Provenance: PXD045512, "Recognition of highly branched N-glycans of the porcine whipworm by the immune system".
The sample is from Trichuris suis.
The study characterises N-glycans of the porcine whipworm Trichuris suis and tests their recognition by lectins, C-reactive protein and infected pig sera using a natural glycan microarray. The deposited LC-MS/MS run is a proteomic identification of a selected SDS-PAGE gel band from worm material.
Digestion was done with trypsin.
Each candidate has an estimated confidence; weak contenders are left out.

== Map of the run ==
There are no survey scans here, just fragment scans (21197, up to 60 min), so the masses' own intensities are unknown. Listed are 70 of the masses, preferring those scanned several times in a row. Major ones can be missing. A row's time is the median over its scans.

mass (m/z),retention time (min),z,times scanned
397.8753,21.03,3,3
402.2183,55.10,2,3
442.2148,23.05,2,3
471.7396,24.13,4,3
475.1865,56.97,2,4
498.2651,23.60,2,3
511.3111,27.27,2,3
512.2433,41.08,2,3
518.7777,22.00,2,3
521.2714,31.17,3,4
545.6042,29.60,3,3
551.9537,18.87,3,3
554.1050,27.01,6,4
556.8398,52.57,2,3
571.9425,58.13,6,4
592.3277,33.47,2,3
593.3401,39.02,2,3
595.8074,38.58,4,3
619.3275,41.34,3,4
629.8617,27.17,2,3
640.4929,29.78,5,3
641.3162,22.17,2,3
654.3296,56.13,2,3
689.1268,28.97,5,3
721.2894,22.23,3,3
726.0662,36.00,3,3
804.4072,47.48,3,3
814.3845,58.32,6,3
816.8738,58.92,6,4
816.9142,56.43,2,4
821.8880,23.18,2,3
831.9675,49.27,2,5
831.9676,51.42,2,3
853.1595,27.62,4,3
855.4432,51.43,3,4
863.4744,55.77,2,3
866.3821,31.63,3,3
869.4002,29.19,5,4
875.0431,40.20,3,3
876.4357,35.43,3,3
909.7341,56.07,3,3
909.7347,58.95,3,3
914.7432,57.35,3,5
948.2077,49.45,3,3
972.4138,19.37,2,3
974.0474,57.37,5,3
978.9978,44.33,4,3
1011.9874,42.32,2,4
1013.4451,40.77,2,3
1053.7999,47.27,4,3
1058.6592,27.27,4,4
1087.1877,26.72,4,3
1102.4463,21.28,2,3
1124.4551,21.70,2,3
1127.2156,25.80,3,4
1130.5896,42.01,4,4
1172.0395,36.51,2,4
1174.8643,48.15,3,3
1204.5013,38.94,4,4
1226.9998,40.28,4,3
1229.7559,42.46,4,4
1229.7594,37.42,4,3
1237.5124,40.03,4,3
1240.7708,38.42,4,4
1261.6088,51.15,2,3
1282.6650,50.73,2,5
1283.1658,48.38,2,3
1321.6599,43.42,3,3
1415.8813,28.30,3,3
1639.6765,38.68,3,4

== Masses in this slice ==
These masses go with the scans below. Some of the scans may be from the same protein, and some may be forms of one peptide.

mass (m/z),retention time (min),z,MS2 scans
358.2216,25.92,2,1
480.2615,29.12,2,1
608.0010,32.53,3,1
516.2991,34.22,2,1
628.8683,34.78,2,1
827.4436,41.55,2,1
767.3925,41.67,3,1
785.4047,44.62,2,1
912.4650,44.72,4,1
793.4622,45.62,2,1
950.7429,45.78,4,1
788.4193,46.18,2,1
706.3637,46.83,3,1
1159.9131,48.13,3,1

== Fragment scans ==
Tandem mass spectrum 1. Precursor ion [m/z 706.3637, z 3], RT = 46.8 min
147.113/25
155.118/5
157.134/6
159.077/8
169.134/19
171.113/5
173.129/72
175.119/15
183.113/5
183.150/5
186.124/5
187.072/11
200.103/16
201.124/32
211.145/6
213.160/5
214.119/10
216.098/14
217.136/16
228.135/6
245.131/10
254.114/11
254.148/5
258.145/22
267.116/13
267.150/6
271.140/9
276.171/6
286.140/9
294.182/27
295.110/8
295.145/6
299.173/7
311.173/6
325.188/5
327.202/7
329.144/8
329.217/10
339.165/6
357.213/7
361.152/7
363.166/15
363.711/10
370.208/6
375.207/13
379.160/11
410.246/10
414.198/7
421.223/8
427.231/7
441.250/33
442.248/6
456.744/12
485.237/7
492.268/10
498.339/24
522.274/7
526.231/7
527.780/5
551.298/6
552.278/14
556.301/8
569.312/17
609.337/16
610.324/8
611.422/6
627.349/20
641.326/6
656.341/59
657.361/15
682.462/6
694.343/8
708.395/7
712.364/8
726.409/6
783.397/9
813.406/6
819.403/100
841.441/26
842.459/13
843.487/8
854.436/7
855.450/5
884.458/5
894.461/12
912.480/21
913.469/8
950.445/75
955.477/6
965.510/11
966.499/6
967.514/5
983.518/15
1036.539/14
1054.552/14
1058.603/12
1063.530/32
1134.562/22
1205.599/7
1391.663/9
Top candidate: TVGVAQAVDAAALMYSQFFK
Match confidence: 99%
Other possibilities: none
Explained peaks: 147.113 -> y1; 159.077 -> int. DA-CO; 171.113 -> int. VA; 173.129 -> a2; 183.113 -> b2-H2O; 187.072 -> int. DA; 200.103 -> int. AQ; 201.124 -> b2; 214.119 -> int. AAA; 216.098 -> int. SQ; 217.136 -> int. LM-CO; 228.135 -> int. GVA; 245.131 -> int. LM; 258.145 -> b3; 267.116 -> int. MY-CO; 267.150 -> int. FF-CO; 271.140 -> int. AQA; 276.171 -> y2-H2O; 286.140 -> int. AVD; 294.182 -> y2; 295.110 -> int. MY; 295.145 -> int. FF; 299.173 -> int. VAQ; 327.202 -> int. VGVA; 329.144 -> int. DAAA; 329.217 -> a4; 357.213 -> b4; 361.152 -> int. YSQ-H2O; 363.166 -> int. SQF; 370.208 -> int. VAQA; 379.160 -> int. YSQ; 414.198 -> int. QAVD; 441.250 -> y3; 526.231 -> int. YSQF; 551.298 -> y4-H2O; 552.278 -> y4-NH3; 569.312 -> y4; 609.337 -> b7-H2O; 610.324 -> b7-NH3; 627.349 -> b7; 656.341 -> y5; 726.409 -> b8; 819.403 -> y6; 841.441 -> b9; 894.461 -> b10-H2O; 912.480 -> b10; 950.445 -> y7; 965.510 -> b11-H2O; 966.499 -> b11-NH3; 983.518 -> b11; 1036.539 -> b12-H2O; 1054.552 -> b12; 1063.530 -> y8; 1134.562 -> y9; 1205.599 -> y10; 1391.663 -> y12

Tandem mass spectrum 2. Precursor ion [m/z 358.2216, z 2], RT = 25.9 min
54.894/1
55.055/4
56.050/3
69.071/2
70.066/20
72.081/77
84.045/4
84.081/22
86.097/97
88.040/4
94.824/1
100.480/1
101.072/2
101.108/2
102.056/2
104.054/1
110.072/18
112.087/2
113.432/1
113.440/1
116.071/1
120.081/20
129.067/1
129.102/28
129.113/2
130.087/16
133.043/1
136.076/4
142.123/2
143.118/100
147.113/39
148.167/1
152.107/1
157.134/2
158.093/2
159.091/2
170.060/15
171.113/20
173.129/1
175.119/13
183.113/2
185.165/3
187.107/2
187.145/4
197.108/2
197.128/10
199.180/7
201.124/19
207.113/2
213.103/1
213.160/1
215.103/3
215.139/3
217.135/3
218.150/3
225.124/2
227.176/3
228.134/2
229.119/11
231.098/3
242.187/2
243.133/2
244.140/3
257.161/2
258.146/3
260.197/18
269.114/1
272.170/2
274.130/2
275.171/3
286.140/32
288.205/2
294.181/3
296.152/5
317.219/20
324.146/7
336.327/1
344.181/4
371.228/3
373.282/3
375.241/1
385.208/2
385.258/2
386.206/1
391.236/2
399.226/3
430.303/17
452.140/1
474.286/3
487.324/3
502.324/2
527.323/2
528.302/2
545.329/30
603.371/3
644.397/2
Top candidate: AVDLGLK
Match confidence: 99%
Other possibilities: none
Explained peaks: 72.081 -> Imm-V; 84.081 -> Imm-K-NH3; 86.097 -> Imm-L/I; 88.040 -> Imm-D; 101.108 -> Imm-K; 129.102 -> y1-H2O; 130.087 -> y1-NH3; 143.118 -> a2; 147.113 -> y1; 171.113 -> b2; 187.107 -> int. VD-CO; 201.124 -> int. DL-CO; 215.103 -> int. VD; 229.119 -> int. DL; 242.187 -> y2-H2O; 258.146 -> a3; 260.197 -> y2; 286.140 -> b3; 317.219 -> y3; 371.228 -> a4; 385.208 -> int. VDLG; 399.226 -> b4; 430.303 -> y4; 527.323 -> y5-H2O; 528.302 -> y5-NH3; 545.329 -> y5; 644.397 -> y6

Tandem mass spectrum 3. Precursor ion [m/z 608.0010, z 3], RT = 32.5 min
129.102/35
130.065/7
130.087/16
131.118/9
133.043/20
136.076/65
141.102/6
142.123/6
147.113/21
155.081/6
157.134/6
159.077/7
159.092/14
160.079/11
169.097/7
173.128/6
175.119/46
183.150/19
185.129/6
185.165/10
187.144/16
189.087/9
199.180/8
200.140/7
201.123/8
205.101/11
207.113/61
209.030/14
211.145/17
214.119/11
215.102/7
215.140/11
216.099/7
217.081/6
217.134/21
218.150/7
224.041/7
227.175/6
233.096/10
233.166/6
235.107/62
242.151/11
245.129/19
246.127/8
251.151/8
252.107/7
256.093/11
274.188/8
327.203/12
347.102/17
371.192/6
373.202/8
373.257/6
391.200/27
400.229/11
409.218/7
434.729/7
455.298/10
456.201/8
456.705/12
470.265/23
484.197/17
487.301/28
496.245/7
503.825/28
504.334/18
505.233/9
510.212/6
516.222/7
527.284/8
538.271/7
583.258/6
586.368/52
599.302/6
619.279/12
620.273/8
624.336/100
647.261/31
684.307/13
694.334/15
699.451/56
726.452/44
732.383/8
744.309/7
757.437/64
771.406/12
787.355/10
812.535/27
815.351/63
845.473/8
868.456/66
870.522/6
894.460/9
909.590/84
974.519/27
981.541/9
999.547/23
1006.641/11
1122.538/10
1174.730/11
Top candidate: MTGGHYPAPPLIVNVVR picked at isotope +1
Match confidence: 99%
Other possibilities: none
Explained peaks: 136.076 -> Imm-Y; 175.119 -> y1; 205.101 -> a2; 216.099 -> int. TGG; 233.096 -> b2; 252.107 -> int. GGH; 274.188 -> y2; 327.203 -> int. IVN; 373.257 -> y3; 455.298 -> y8++; 456.201 -> a5; 456.705 -> b9++; 484.197 -> b5; 487.301 -> y4; 503.825 -> y9++; 505.233 -> b10++; 586.368 -> y5; 647.261 -> b6; 699.451 -> y6; 744.309 -> b7; 787.355 -> a8; 812.535 -> y7; 815.351 -> b8; 845.473 -> y16++; 909.590 -> y8; 1006.641 -> y9; 1122.538 -> b11; 1174.730 -> y11

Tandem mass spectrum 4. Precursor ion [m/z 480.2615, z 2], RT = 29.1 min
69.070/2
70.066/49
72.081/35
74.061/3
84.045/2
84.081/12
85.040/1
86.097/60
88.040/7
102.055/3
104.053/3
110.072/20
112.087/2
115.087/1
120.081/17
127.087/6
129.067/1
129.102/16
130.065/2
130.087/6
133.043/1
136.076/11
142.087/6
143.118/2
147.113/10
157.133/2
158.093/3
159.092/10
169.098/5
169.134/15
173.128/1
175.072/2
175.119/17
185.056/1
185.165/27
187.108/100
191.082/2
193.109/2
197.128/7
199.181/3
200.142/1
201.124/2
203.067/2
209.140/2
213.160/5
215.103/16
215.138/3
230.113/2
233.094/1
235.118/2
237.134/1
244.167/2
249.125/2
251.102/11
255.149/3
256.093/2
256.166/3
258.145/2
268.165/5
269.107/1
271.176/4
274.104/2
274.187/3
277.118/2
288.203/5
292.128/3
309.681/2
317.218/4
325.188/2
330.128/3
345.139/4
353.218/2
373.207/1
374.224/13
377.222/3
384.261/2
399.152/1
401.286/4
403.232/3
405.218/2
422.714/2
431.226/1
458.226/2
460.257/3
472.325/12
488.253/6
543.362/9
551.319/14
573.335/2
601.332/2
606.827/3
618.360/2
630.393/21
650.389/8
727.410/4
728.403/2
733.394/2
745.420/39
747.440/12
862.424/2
Top candidate: DVDSAALLR
Match confidence: 99%
Other possibilities: none
Explained peaks: 72.081 -> Imm-V; 86.097 -> Imm-L/I; 88.040 -> a1; 112.087 -> Imm-R-NH3; 158.093 -> y1-NH3; 175.072 -> int. DS-CO; 175.119 -> y1; 185.056 -> int. DS-H2O; 187.108 -> a2; 203.067 -> int. DS; 215.103 -> b2; 230.113 -> int. SAA; 256.093 -> int. DSA-H2O; 256.166 -> int. AAL; 271.176 -> y2-NH3; 274.104 -> int. DSA; 288.203 -> y2; 330.128 -> b3; 345.139 -> int. DSAA; 384.261 -> y3-NH3; 399.152 -> b4-H2O; 401.286 -> y3; 472.325 -> y4; 543.362 -> y5; 630.393 -> y6; 727.410 -> y7-H2O; 745.420 -> y7

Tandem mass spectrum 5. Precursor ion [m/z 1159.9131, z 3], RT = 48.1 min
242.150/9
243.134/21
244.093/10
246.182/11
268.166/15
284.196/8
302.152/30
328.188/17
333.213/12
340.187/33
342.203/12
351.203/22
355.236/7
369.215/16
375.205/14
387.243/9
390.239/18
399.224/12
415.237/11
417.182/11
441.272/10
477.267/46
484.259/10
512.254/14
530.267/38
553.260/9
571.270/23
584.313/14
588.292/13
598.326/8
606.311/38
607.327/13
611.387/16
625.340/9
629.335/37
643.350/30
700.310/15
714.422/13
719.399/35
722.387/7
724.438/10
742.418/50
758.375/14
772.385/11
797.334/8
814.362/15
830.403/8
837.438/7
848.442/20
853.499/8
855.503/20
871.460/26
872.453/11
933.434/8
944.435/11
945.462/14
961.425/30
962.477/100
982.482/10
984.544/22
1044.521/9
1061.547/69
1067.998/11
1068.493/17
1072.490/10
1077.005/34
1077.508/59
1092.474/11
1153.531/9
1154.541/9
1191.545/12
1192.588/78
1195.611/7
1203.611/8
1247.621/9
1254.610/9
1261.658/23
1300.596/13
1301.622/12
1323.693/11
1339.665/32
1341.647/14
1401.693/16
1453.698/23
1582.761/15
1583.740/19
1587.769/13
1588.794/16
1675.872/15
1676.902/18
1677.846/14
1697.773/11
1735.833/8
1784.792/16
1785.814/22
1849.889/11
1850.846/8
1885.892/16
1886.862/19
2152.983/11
Top candidate: MGLIDLVIEPLEPGLTSDENFMVNELESGSVK picked at isotope +2
Match confidence: 99%
Other possibilities: none
Explained peaks: 243.134 -> int. IE; 244.093 -> int. EN; 246.182 -> y2; 268.166 -> int. PGL; 284.196 -> int. GLI; 302.152 -> b3; 328.188 -> int. DLV; 333.213 -> y3; 340.187 -> int. IEP; 342.203 -> int. LID; 369.215 -> int. PGLT; 387.243 -> a4; 390.239 -> y4; 399.224 -> int. GLID; 415.237 -> b4; 441.272 -> int. IDLV; 477.267 -> y5; 512.254 -> b5-H2O; 530.267 -> b5; 571.270 -> int. PGLTSD; 588.292 -> y6-H2O; 606.311 -> y6; 625.340 -> b6-H2O; 643.350 -> b6; 714.422 -> a7; 719.399 -> y7; 742.418 -> b7; 848.442 -> y8; 855.503 -> b8; 945.462 -> y9-NH3; 962.477 -> y9; 984.544 -> b9; 1044.521 -> y10-NH3; 1061.547 -> y10; 1067.998 -> y20-H2O++; 1068.493 -> y20-NH3++; 1077.005 -> y20++; 1077.508 -> y20++ isotope; 1192.588 -> y11; 1339.665 -> y12; 1453.698 -> y13; 1582.761 -> y14; 1587.769 -> y29++; 1697.773 -> y15; 1784.792 -> y16; 2152.983 -> y20

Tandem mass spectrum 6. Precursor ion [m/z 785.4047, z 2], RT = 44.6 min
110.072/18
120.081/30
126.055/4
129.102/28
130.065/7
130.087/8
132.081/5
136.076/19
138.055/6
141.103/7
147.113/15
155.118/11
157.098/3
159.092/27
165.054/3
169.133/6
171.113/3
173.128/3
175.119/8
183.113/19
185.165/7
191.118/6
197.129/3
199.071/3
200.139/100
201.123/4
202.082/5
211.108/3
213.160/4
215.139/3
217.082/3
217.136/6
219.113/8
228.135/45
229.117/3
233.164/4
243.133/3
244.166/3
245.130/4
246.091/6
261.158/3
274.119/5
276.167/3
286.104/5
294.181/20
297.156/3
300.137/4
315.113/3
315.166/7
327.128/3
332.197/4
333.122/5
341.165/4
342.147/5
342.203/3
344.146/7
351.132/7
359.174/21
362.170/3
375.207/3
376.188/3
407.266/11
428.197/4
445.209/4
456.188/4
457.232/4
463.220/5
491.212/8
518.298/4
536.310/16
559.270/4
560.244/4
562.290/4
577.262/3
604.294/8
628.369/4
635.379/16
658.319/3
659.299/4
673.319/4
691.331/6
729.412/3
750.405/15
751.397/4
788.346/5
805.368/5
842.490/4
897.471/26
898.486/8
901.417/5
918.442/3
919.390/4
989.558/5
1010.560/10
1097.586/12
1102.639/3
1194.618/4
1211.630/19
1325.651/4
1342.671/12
Top candidate: NLMNSLFDVEIFK
Match confidence: 99%
Other possibilities: none
Explained peaks: 120.081 -> Imm-F; 129.102 -> y1-H2O; 130.087 -> y1-NH3; 147.113 -> y1; 173.128 -> int. SL-CO; 183.113 -> int. SL-H2O; 200.139 -> a2; 201.123 -> int. SL; 202.082 -> int. NS; 211.108 -> b2-NH3; 215.139 -> int. EI-CO; 217.136 -> int. LM-CO; 228.135 -> b2; 229.117 -> int. VE; 233.164 -> int. LF-CO; 243.133 -> int. EI; 245.130 -> int. LM; 246.091 -> int. MN; 261.158 -> int. LF; 294.181 -> y2; 297.156 -> int. NSL-H2O; 315.113 -> int. MNS-H2O; 315.166 -> int. NSL; 333.122 -> int. MNS; 341.165 -> b3-H2O; 342.147 -> b3-NH3; 342.203 -> int. VEI; 344.146 -> int. DVE; 359.174 -> b3; 362.170 -> int. FDV; 376.188 -> int. LFD; 407.266 -> y3; 456.188 -> b4-NH3; 457.232 -> int. DVEI; 463.220 -> int. SLFD; 491.212 -> int. FDVE; 518.298 -> y4-H2O; 536.310 -> y4; 560.244 -> b5; 635.379 -> y5; 750.405 -> y6; 897.471 -> y7; 1010.560 -> y8; 1097.586 -> y9; 1211.630 -> y10; 1325.651 -> y11-NH3; 1342.671 -> y11

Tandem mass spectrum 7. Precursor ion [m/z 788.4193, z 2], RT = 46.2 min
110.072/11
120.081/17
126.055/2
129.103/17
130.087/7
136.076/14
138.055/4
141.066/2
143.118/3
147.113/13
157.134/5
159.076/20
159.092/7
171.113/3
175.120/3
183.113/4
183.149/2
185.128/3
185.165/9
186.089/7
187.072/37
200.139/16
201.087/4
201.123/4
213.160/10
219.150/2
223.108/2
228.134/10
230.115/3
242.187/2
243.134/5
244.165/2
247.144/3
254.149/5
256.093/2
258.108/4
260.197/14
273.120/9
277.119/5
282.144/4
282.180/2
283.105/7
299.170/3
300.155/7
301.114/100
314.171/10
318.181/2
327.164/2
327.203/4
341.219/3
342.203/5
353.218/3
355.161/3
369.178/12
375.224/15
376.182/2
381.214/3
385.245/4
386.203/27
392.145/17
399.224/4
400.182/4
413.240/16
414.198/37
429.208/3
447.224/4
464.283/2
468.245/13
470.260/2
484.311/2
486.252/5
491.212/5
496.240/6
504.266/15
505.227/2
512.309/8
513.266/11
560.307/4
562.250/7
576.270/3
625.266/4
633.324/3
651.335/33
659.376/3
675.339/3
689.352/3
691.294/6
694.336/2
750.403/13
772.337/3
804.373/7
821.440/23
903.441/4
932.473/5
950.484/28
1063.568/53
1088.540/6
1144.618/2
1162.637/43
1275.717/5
Top candidate: DANIVIEAVFEDLK
Match confidence: 99%
Other possibilities: none
Explained peaks: 120.081 -> Imm-F; 129.103 -> y1-H2O; 130.087 -> y1-NH3; 143.118 -> int. AV-CO; 147.113 -> y1; 159.076 -> a2; 171.113 -> int. AV; 185.165 -> int. IV-CO; 186.089 -> int. AN; 187.072 -> b2; 200.139 -> int. NI-CO; 201.087 -> int. EA; 213.160 -> int. IV; 219.150 -> int. VF-CO; 228.134 -> int. NI; 242.187 -> y2-H2O; 243.134 -> int. IE; 247.144 -> int. VF; 260.197 -> y2; 273.120 -> a3; 277.119 -> int. FE; 282.144 -> int. EAV-H2O; 283.105 -> b3-H2O; 299.170 -> int. ANI; 300.155 -> int. EAV; 301.114 -> b3; 314.171 -> int. IEA; 318.181 -> int. AVF; 327.203 -> int. NIV; 342.203 -> int. VIE; 375.224 -> y3; 386.203 -> a4; 392.145 -> int. FED; 413.240 -> int. VIEA; 414.198 -> b4; 447.224 -> int. EAVF; 486.252 -> y4-H2O; 491.212 -> int. VFED; 496.240 -> b5-NH3; 504.266 -> y4; 505.227 -> int. FEDL; 513.266 -> b5; 633.324 -> y5-H2O; 651.335 -> y5; 750.403 -> y6; 821.440 -> y7; 932.473 -> y8-H2O; 950.484 -> y8; 1063.568 -> y9; 1144.618 -> y10-H2O; 1162.637 -> y10; 1275.717 -> y11

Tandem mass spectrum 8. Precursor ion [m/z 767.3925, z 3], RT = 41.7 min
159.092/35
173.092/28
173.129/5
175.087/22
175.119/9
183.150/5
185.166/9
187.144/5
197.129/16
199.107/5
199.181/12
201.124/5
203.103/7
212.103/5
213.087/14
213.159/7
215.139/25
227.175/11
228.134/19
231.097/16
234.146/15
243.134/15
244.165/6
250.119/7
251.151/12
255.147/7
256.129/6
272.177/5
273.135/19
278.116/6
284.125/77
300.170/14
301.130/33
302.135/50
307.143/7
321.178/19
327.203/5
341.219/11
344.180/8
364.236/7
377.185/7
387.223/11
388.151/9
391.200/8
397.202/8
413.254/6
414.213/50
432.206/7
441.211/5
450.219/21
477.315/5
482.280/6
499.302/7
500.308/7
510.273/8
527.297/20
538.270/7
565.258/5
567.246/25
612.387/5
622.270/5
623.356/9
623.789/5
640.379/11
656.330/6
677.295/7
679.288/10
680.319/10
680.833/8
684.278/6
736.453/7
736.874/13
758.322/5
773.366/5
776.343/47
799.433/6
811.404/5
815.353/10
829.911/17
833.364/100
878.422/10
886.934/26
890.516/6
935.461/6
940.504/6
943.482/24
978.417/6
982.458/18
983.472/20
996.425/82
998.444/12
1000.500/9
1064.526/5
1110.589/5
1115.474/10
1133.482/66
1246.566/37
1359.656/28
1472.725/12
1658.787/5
Top candidate: ATEILNWLLLHYGPGGDESSK
Match confidence: 99%
Other possibilities: none
Explained peaks: 159.092 -> Imm-W; 173.092 -> b2; 199.181 -> int. IL-CO; 203.103 -> int. TE-CO; 212.103 -> int. GPG; 213.087 -> int. TE-H2O; 215.139 -> int. EI-CO; 227.175 -> int. IL; 228.134 -> int. LN; 231.097 -> int. TE; 234.146 -> y2; 243.134 -> int. EI; 251.151 -> int. LH; 272.177 -> int. WL-CO; 273.135 -> int. NW-CO; 284.125 -> b3-H2O; 300.170 -> int. WL; 301.130 -> int. NW; 302.135 -> b3; 321.178 -> y3; 341.219 -> int. ILN; 344.180 -> int. TEI; 364.236 -> int. LLH; 397.202 -> b4-H2O; 413.254 -> int. WLL; 414.213 -> int. LNW; 432.206 -> y4-H2O; 450.219 -> y4; 477.315 -> int. LLLH; 527.297 -> int. ILNW; 567.246 -> y11++; 622.270 -> y6; 623.789 -> y12++; 679.288 -> y7; 736.874 -> y14++; 758.322 -> y8-H2O; 776.343 -> y8; 811.404 -> b7-NH3; 815.353 -> y9-H2O; 829.911 -> y15++; 833.364 -> y9; 878.422 -> y16-NH3++; 886.934 -> y16++; 943.482 -> y17++; 978.417 -> y10-H2O; 996.425 -> y10; 1064.526 -> y19++; 1115.474 -> y11-H2O; 1133.482 -> y11; 1246.566 -> y12; 1359.656 -> y13; 1472.725 -> y14

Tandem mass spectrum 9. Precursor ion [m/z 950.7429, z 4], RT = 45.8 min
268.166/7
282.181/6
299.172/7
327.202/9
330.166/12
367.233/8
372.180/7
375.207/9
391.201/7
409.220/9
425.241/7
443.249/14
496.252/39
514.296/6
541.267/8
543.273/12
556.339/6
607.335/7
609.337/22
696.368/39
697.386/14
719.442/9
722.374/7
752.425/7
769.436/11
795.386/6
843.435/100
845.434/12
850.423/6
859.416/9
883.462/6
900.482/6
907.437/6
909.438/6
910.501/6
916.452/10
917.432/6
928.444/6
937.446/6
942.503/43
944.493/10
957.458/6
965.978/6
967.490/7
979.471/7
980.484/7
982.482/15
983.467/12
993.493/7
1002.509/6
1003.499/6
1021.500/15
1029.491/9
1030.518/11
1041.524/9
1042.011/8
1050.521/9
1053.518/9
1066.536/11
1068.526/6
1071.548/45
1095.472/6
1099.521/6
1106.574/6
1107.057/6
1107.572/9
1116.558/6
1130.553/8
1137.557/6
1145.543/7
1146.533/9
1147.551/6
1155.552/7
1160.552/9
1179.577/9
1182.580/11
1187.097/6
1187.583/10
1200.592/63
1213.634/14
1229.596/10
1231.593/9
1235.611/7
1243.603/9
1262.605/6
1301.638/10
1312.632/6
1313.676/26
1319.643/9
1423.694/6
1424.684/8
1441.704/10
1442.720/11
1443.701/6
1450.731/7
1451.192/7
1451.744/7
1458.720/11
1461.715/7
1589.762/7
Top candidate: LLTDLNVMPSIAASHHDISTIQQLEEVFSLSFSR picked at isotope +1
Match confidence: 80%
Other possibilities: LLTDLNVMPSIAASHHDISTIQQ[Deamidated]LEEVFSLSFSR (5%); none of these (15%)
Explained peaks (best match): 327.202 -> int. LNV; 330.166 -> int. LTD; 372.180 -> int. LEE; 409.220 -> y3; 425.241 -> b4-H2O; 443.249 -> b4; 496.252 -> y4; 556.339 -> b5; 609.337 -> y5; 696.368 -> y6; 752.425 -> b7-NH3; 843.435 -> y7; 883.462 -> b8-NH3; 900.482 -> b8; 942.503 -> y8; 1041.524 -> y18-NH3++; 1050.521 -> b20-NH3++; 1071.548 -> y9; 1106.574 -> b21-H2O++; 1107.057 -> b21-NH3++; 1182.580 -> y10-H2O; 1187.097 -> y20++; 1200.592 -> y10; 1301.638 -> y23++; 1313.676 -> y11

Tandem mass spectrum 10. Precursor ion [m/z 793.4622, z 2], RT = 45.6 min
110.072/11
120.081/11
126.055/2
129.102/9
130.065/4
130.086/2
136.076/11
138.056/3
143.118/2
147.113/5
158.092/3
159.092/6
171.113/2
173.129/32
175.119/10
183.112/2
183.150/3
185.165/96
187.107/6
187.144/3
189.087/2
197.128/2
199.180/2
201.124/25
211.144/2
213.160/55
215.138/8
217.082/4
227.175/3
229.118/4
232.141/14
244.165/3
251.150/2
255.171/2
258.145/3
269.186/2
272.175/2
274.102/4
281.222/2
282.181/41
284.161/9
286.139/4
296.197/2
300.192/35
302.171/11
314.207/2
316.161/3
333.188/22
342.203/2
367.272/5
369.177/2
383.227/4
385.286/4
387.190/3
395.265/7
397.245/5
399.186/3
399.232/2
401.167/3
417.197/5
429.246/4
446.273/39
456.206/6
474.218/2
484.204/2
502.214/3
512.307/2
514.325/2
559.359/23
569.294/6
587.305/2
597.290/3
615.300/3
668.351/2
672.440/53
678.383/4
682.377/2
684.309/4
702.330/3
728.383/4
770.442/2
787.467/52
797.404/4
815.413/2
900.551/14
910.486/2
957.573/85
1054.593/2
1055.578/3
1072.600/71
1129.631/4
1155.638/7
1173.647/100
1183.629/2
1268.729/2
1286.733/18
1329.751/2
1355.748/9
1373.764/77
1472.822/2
Top candidate: LVSLTDGLDLILTGR
Match confidence: 99%
Other possibilities: none
Explained peaks: 143.118 -> int. GL-CO; 158.092 -> y1-NH3; 171.113 -> int. GL; 173.129 -> int. SL-CO; 175.119 -> y1; 183.112 -> int. SL-H2O; 185.165 -> a2; 187.107 -> int. VS; 187.144 -> int. LT-CO; 189.087 -> int. TD-CO; 197.128 -> int. LT-H2O; 199.180 -> int. LI-CO; 201.124 -> int. SL; 213.160 -> b2; 215.138 -> int. LT; 217.082 -> int. TD; 227.175 -> int. LI; 229.118 -> int. LD; 232.141 -> y2; 274.102 -> int. TDG; 282.181 -> b3-H2O; 284.161 -> int. SLT-H2O; 286.139 -> int. DGL; 300.192 -> b3; 302.171 -> int. SLT; 316.161 -> y3-NH3; 333.188 -> y3; 342.203 -> int. LDL; 387.190 -> int. LTDG; 395.265 -> b4-H2O; 401.167 -> int. DGLD; 417.197 -> int. SLTD; 429.246 -> y4-NH3; 446.273 -> y4; 514.325 -> b5; 559.359 -> y5; 672.440 -> y6; 678.383 -> y13-H2O++; 770.442 -> y7-NH3; 787.467 -> y7; 900.551 -> y8; 957.573 -> y9; 1054.593 -> y10-H2O; 1055.578 -> y10-NH3; 1072.600 -> y10; 1155.638 -> y11-H2O; 1173.647 -> y11; 1268.729 -> y12-H2O; 1286.733 -> y12; 1355.748 -> y13-H2O; 1373.764 -> y13; 1472.822 -> y14

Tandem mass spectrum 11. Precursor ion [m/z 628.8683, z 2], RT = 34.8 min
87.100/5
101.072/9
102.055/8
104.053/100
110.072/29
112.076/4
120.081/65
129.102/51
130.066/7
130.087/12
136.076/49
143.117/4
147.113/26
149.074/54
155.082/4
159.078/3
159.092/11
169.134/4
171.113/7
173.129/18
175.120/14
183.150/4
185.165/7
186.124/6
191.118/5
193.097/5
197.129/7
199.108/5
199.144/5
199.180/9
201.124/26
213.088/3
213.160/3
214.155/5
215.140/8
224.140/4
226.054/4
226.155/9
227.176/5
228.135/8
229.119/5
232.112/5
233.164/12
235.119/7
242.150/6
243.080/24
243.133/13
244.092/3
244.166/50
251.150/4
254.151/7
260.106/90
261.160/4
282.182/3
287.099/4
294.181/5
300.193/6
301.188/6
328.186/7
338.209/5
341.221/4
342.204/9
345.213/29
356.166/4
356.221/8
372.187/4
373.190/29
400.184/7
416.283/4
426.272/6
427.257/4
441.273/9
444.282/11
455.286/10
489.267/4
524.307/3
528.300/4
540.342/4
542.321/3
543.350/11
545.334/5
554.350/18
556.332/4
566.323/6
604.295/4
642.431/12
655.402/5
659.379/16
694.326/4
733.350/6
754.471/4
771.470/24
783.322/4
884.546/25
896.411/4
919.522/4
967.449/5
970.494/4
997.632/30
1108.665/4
Top candidate: MQLLEVVVTPK
Match confidence: 99%
Other possibilities: none
Explained peaks: 101.072 -> Imm-Q; 102.055 -> Imm-E; 104.053 -> Imm-M; 129.102 -> y1-H2O; 130.087 -> y1-NH3; 147.113 -> y1; 171.113 -> int. TP-CO; 173.129 -> int. VT-CO; 199.108 -> int. TP; 199.144 -> int. VV; 199.180 -> int. LL-CO; 201.124 -> int. VT; 214.155 -> int. QL-CO; 215.140 -> int. LE-CO; 226.155 -> y2-H2O; 227.176 -> int. LL; 229.119 -> int. EV; 232.112 -> a2; 242.150 -> int. QL; 243.080 -> b2-NH3; 243.133 -> int. LE; 244.166 -> y2; 260.106 -> b2; 282.182 -> int. VVT-H2O; 300.193 -> int. VVT; 328.186 -> y3-NH3; 338.209 -> int. LLE-H2O; 342.204 -> int. LEV; 345.213 -> y3; 356.166 -> b3-NH3; 356.221 -> int. LLE; 373.190 -> b3; 426.272 -> y4-H2O; 427.257 -> y4-NH3; 441.273 -> int. LEVV; 444.282 -> y4; 455.286 -> int. LLEV; 543.350 -> y5; 884.546 -> y8; 997.632 -> y9; 1108.665 -> y10-NH3

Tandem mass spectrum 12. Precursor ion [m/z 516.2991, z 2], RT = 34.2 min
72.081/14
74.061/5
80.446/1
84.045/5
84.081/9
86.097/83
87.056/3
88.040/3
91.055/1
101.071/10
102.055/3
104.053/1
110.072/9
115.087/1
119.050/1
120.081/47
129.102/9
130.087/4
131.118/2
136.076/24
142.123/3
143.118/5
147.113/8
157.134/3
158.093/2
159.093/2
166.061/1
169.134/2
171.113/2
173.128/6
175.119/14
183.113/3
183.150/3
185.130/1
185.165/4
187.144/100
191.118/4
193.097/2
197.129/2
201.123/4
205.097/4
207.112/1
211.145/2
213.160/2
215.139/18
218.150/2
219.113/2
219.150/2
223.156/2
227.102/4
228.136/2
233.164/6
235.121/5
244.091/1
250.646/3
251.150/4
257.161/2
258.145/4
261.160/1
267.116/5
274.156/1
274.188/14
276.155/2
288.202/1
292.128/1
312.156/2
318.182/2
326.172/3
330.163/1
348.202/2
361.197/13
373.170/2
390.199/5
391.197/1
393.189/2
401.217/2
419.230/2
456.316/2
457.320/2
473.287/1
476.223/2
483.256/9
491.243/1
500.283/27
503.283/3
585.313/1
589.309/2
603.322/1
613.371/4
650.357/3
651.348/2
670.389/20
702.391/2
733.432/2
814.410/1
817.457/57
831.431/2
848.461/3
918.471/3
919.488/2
Top candidate: TIFGLPEVR
Match confidence: 99%
Other possibilities: none
Explained peaks: 72.081 -> Imm-V; 74.061 -> a1; 84.045 -> Imm-E-H2O; 86.097 -> Imm-L/I; 102.055 -> Imm-E; 120.081 -> Imm-F; 143.118 -> int. GL-CO; 158.093 -> y1-NH3; 171.113 -> int. GL; 175.119 -> y1; 183.150 -> int. LP-CO; 187.144 -> a2; 197.129 -> b2-H2O; 205.097 -> int. FG; 211.145 -> int. LP; 215.139 -> b2; 227.102 -> int. PE; 233.164 -> int. IF-CO; 250.646 -> y4++; 257.161 -> y2-NH3; 261.160 -> int. IF; 274.188 -> y2; 318.182 -> int. IFG; 326.172 -> int. PEV; 401.217 -> b4-H2O; 419.230 -> b4; 483.256 -> y4-NH3; 500.283 -> y4; 613.371 -> y5; 670.389 -> y6; 817.457 -> y7

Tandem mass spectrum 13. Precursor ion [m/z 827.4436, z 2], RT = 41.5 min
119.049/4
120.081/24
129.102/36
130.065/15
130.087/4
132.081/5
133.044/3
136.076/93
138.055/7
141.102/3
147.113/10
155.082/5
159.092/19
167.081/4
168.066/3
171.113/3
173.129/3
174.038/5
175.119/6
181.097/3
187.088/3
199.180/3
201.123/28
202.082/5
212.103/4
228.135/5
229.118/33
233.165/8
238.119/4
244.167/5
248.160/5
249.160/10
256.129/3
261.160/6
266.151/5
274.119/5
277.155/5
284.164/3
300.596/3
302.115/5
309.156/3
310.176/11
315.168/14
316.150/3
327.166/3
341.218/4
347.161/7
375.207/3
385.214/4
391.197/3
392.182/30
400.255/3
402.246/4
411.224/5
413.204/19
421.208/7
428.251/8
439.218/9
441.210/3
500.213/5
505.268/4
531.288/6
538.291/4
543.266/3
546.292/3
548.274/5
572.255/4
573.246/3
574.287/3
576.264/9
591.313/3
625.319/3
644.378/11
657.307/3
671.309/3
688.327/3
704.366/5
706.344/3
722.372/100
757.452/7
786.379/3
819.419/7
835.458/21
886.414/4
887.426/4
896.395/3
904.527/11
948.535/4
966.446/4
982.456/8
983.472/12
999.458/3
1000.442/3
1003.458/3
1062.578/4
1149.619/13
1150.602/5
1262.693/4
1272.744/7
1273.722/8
Top candidate: DLYLSNLIPSVEYK
Match confidence: 99%
Other possibilities: none
Explained peaks: 129.102 -> y1-H2O; 130.087 -> y1-NH3; 136.076 -> Imm-Y; 147.113 -> y1; 201.123 -> a2; 202.082 -> int. SN; 228.135 -> int. NL; 229.118 -> b2; 249.160 -> int. LY-CO; 277.155 -> int. LY; 310.176 -> y2; 315.168 -> int. LSN; 316.150 -> int. SVE; 341.218 -> int. NLI; 392.182 -> b3; 413.204 -> int. PSVE; 421.208 -> y3-H2O; 428.251 -> int. LSNL; 439.218 -> y3; 505.268 -> b4; 538.291 -> y4; 574.287 -> b5-H2O; 576.264 -> int. PSVEY; 625.319 -> y5; 688.327 -> b6-H2O; 704.366 -> y6-H2O; 706.344 -> b6; 722.372 -> y6; 819.419 -> b7; 835.458 -> y7; 948.535 -> y8; 1062.578 -> y9; 1149.619 -> y10; 1262.693 -> y11

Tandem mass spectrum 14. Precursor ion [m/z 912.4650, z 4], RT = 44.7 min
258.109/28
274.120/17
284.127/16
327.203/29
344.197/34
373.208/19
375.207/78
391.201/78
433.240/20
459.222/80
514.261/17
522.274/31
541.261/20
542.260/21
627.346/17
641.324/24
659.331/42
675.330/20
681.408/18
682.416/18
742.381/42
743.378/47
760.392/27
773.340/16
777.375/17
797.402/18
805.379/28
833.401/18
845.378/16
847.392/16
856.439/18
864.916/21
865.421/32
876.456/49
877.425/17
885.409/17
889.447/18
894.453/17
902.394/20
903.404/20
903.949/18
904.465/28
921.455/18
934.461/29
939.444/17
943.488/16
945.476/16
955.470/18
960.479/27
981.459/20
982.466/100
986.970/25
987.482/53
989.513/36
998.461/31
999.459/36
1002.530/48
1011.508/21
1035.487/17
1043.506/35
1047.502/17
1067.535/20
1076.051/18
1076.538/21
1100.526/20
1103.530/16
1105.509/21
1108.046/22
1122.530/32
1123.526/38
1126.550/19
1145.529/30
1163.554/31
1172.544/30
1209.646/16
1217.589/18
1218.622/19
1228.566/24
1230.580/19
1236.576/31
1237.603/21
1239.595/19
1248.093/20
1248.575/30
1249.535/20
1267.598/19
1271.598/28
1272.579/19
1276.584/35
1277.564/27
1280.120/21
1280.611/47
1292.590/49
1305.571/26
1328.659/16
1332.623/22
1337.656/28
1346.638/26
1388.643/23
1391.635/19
Top candidate: VLPFVDSLTLSEQELMILSHVGGGP[Oxidation]YADHFPMK picked at isotope +3
Match confidence: 35%
Other possibilities: VLPFVDSLTLSEQELMILSH[Oxidation]VGGGPYADHFPMK picked at isotope +3 (20%); VLPFVDSLTLSEQELMILSHVGGGPYADHFPM[Oxidation]K picked at isotope +3 (15%); VLPFVDSLTLSEQELM[Oxidation]ILSHVGGGPYADHFPMK picked at isotope +3 (10%); none of these (20%)
Explained peaks (best match): 375.207 -> y3; 522.274 -> y4; 659.331 -> y5; 864.916 -> y16++; 865.421 -> y16++ isotope; 921.455 -> y17++; 986.970 -> y18++; 1043.506 -> y19++; 1108.046 -> y20++; 1163.554 -> y21-NH3++; 1236.576 -> y22++; 1271.598 -> y23-NH3++; 1280.120 -> y23++; 1280.611 -> y23++ isotope; 1292.590 -> y12; 1391.635 -> y13

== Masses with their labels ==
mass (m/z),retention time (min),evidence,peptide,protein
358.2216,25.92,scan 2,AVDLGLK,"Trifunctional enzyme subunit alpha, mitochondrial (A0A085N3Q2)"
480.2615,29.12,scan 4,DVDSAALLR,"Trifunctional enzyme subunit alpha, mitochondrial (A0A085N3Q2)"
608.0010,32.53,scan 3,MTGGHYPAPPLIVNVVR picked at isotope +1,"Trifunctional enzyme subunit alpha, mitochondrial (A0A085N3Q2)"
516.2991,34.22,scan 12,TIFGLPEVR,"Trifunctional enzyme subunit alpha, mitochondrial (A0A085N3Q2)"
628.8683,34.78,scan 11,MQLLEVVVTPK,"Trifunctional enzyme subunit alpha, mitochondrial (A0A085N3Q2)"
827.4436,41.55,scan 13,DLYLSNLIPSVEYK,"Trifunctional enzyme subunit alpha, mitochondrial (A0A085N3Q2)"
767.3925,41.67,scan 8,ATEILNWLLLHYGPGGDESSK,ADP-dependent glucokinase (A0A085NUV9)
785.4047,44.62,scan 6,NLMNSLFDVEIFK,"Trifunctional enzyme subunit alpha, mitochondrial (A0A085N3Q2)"
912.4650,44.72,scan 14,VLPFVDSLTLSEQELMILSHVGGGP[Oxidation]YADHFPMK picked at isotope +3 (site uncertain),ADP-dependent glucokinase (A0A085NUV9)
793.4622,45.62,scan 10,LVSLTDGLDLILTGR,"Trifunctional enzyme subunit alpha, mitochondrial (A0A085N3Q2)"
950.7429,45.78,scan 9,LLTDLNVMPSIAASHHDISTIQQLEEVFSLSFSR picked at isotope +1 (uncertain),ADP-dependent glucokinase (A0A085NUV9)
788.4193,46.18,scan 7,DANIVIEAVFEDLK,"Trifunctional enzyme subunit alpha, mitochondrial (A0A085N3Q2)"
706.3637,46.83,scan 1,TVGVAQAVDAAALMYSQFFK,ADP-dependent glucokinase (A0A085NUV9)
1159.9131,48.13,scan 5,MGLIDLVIEPLEPGLTSDENFMVNELESGSVK picked at isotope +2,"Trifunctional enzyme subunit alpha, mitochondrial (A0A085N3Q2)"

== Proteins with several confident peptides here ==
- Scans 1, 8, 9 and 14: 4 peptides of ADP-dependent glucokinase (M513_08082, A0A085NUV9). These scans cover residues 76-109, 357-389, 398-418 and 525-544 of its 547 residues.
- Scans 2, 3, 4, 5, 6, 7, 10, 11, 12 and 13: 10 peptides of Trifunctional enzyme subunit alpha, mitochondrial (M513_12654, A0A085N3Q2). These scans cover residues 166-174, 190-204, 214-245, 266-278, 292-308, 390-398, 422-435, 439-452, 505-515 and 524-530 of its 764 residues.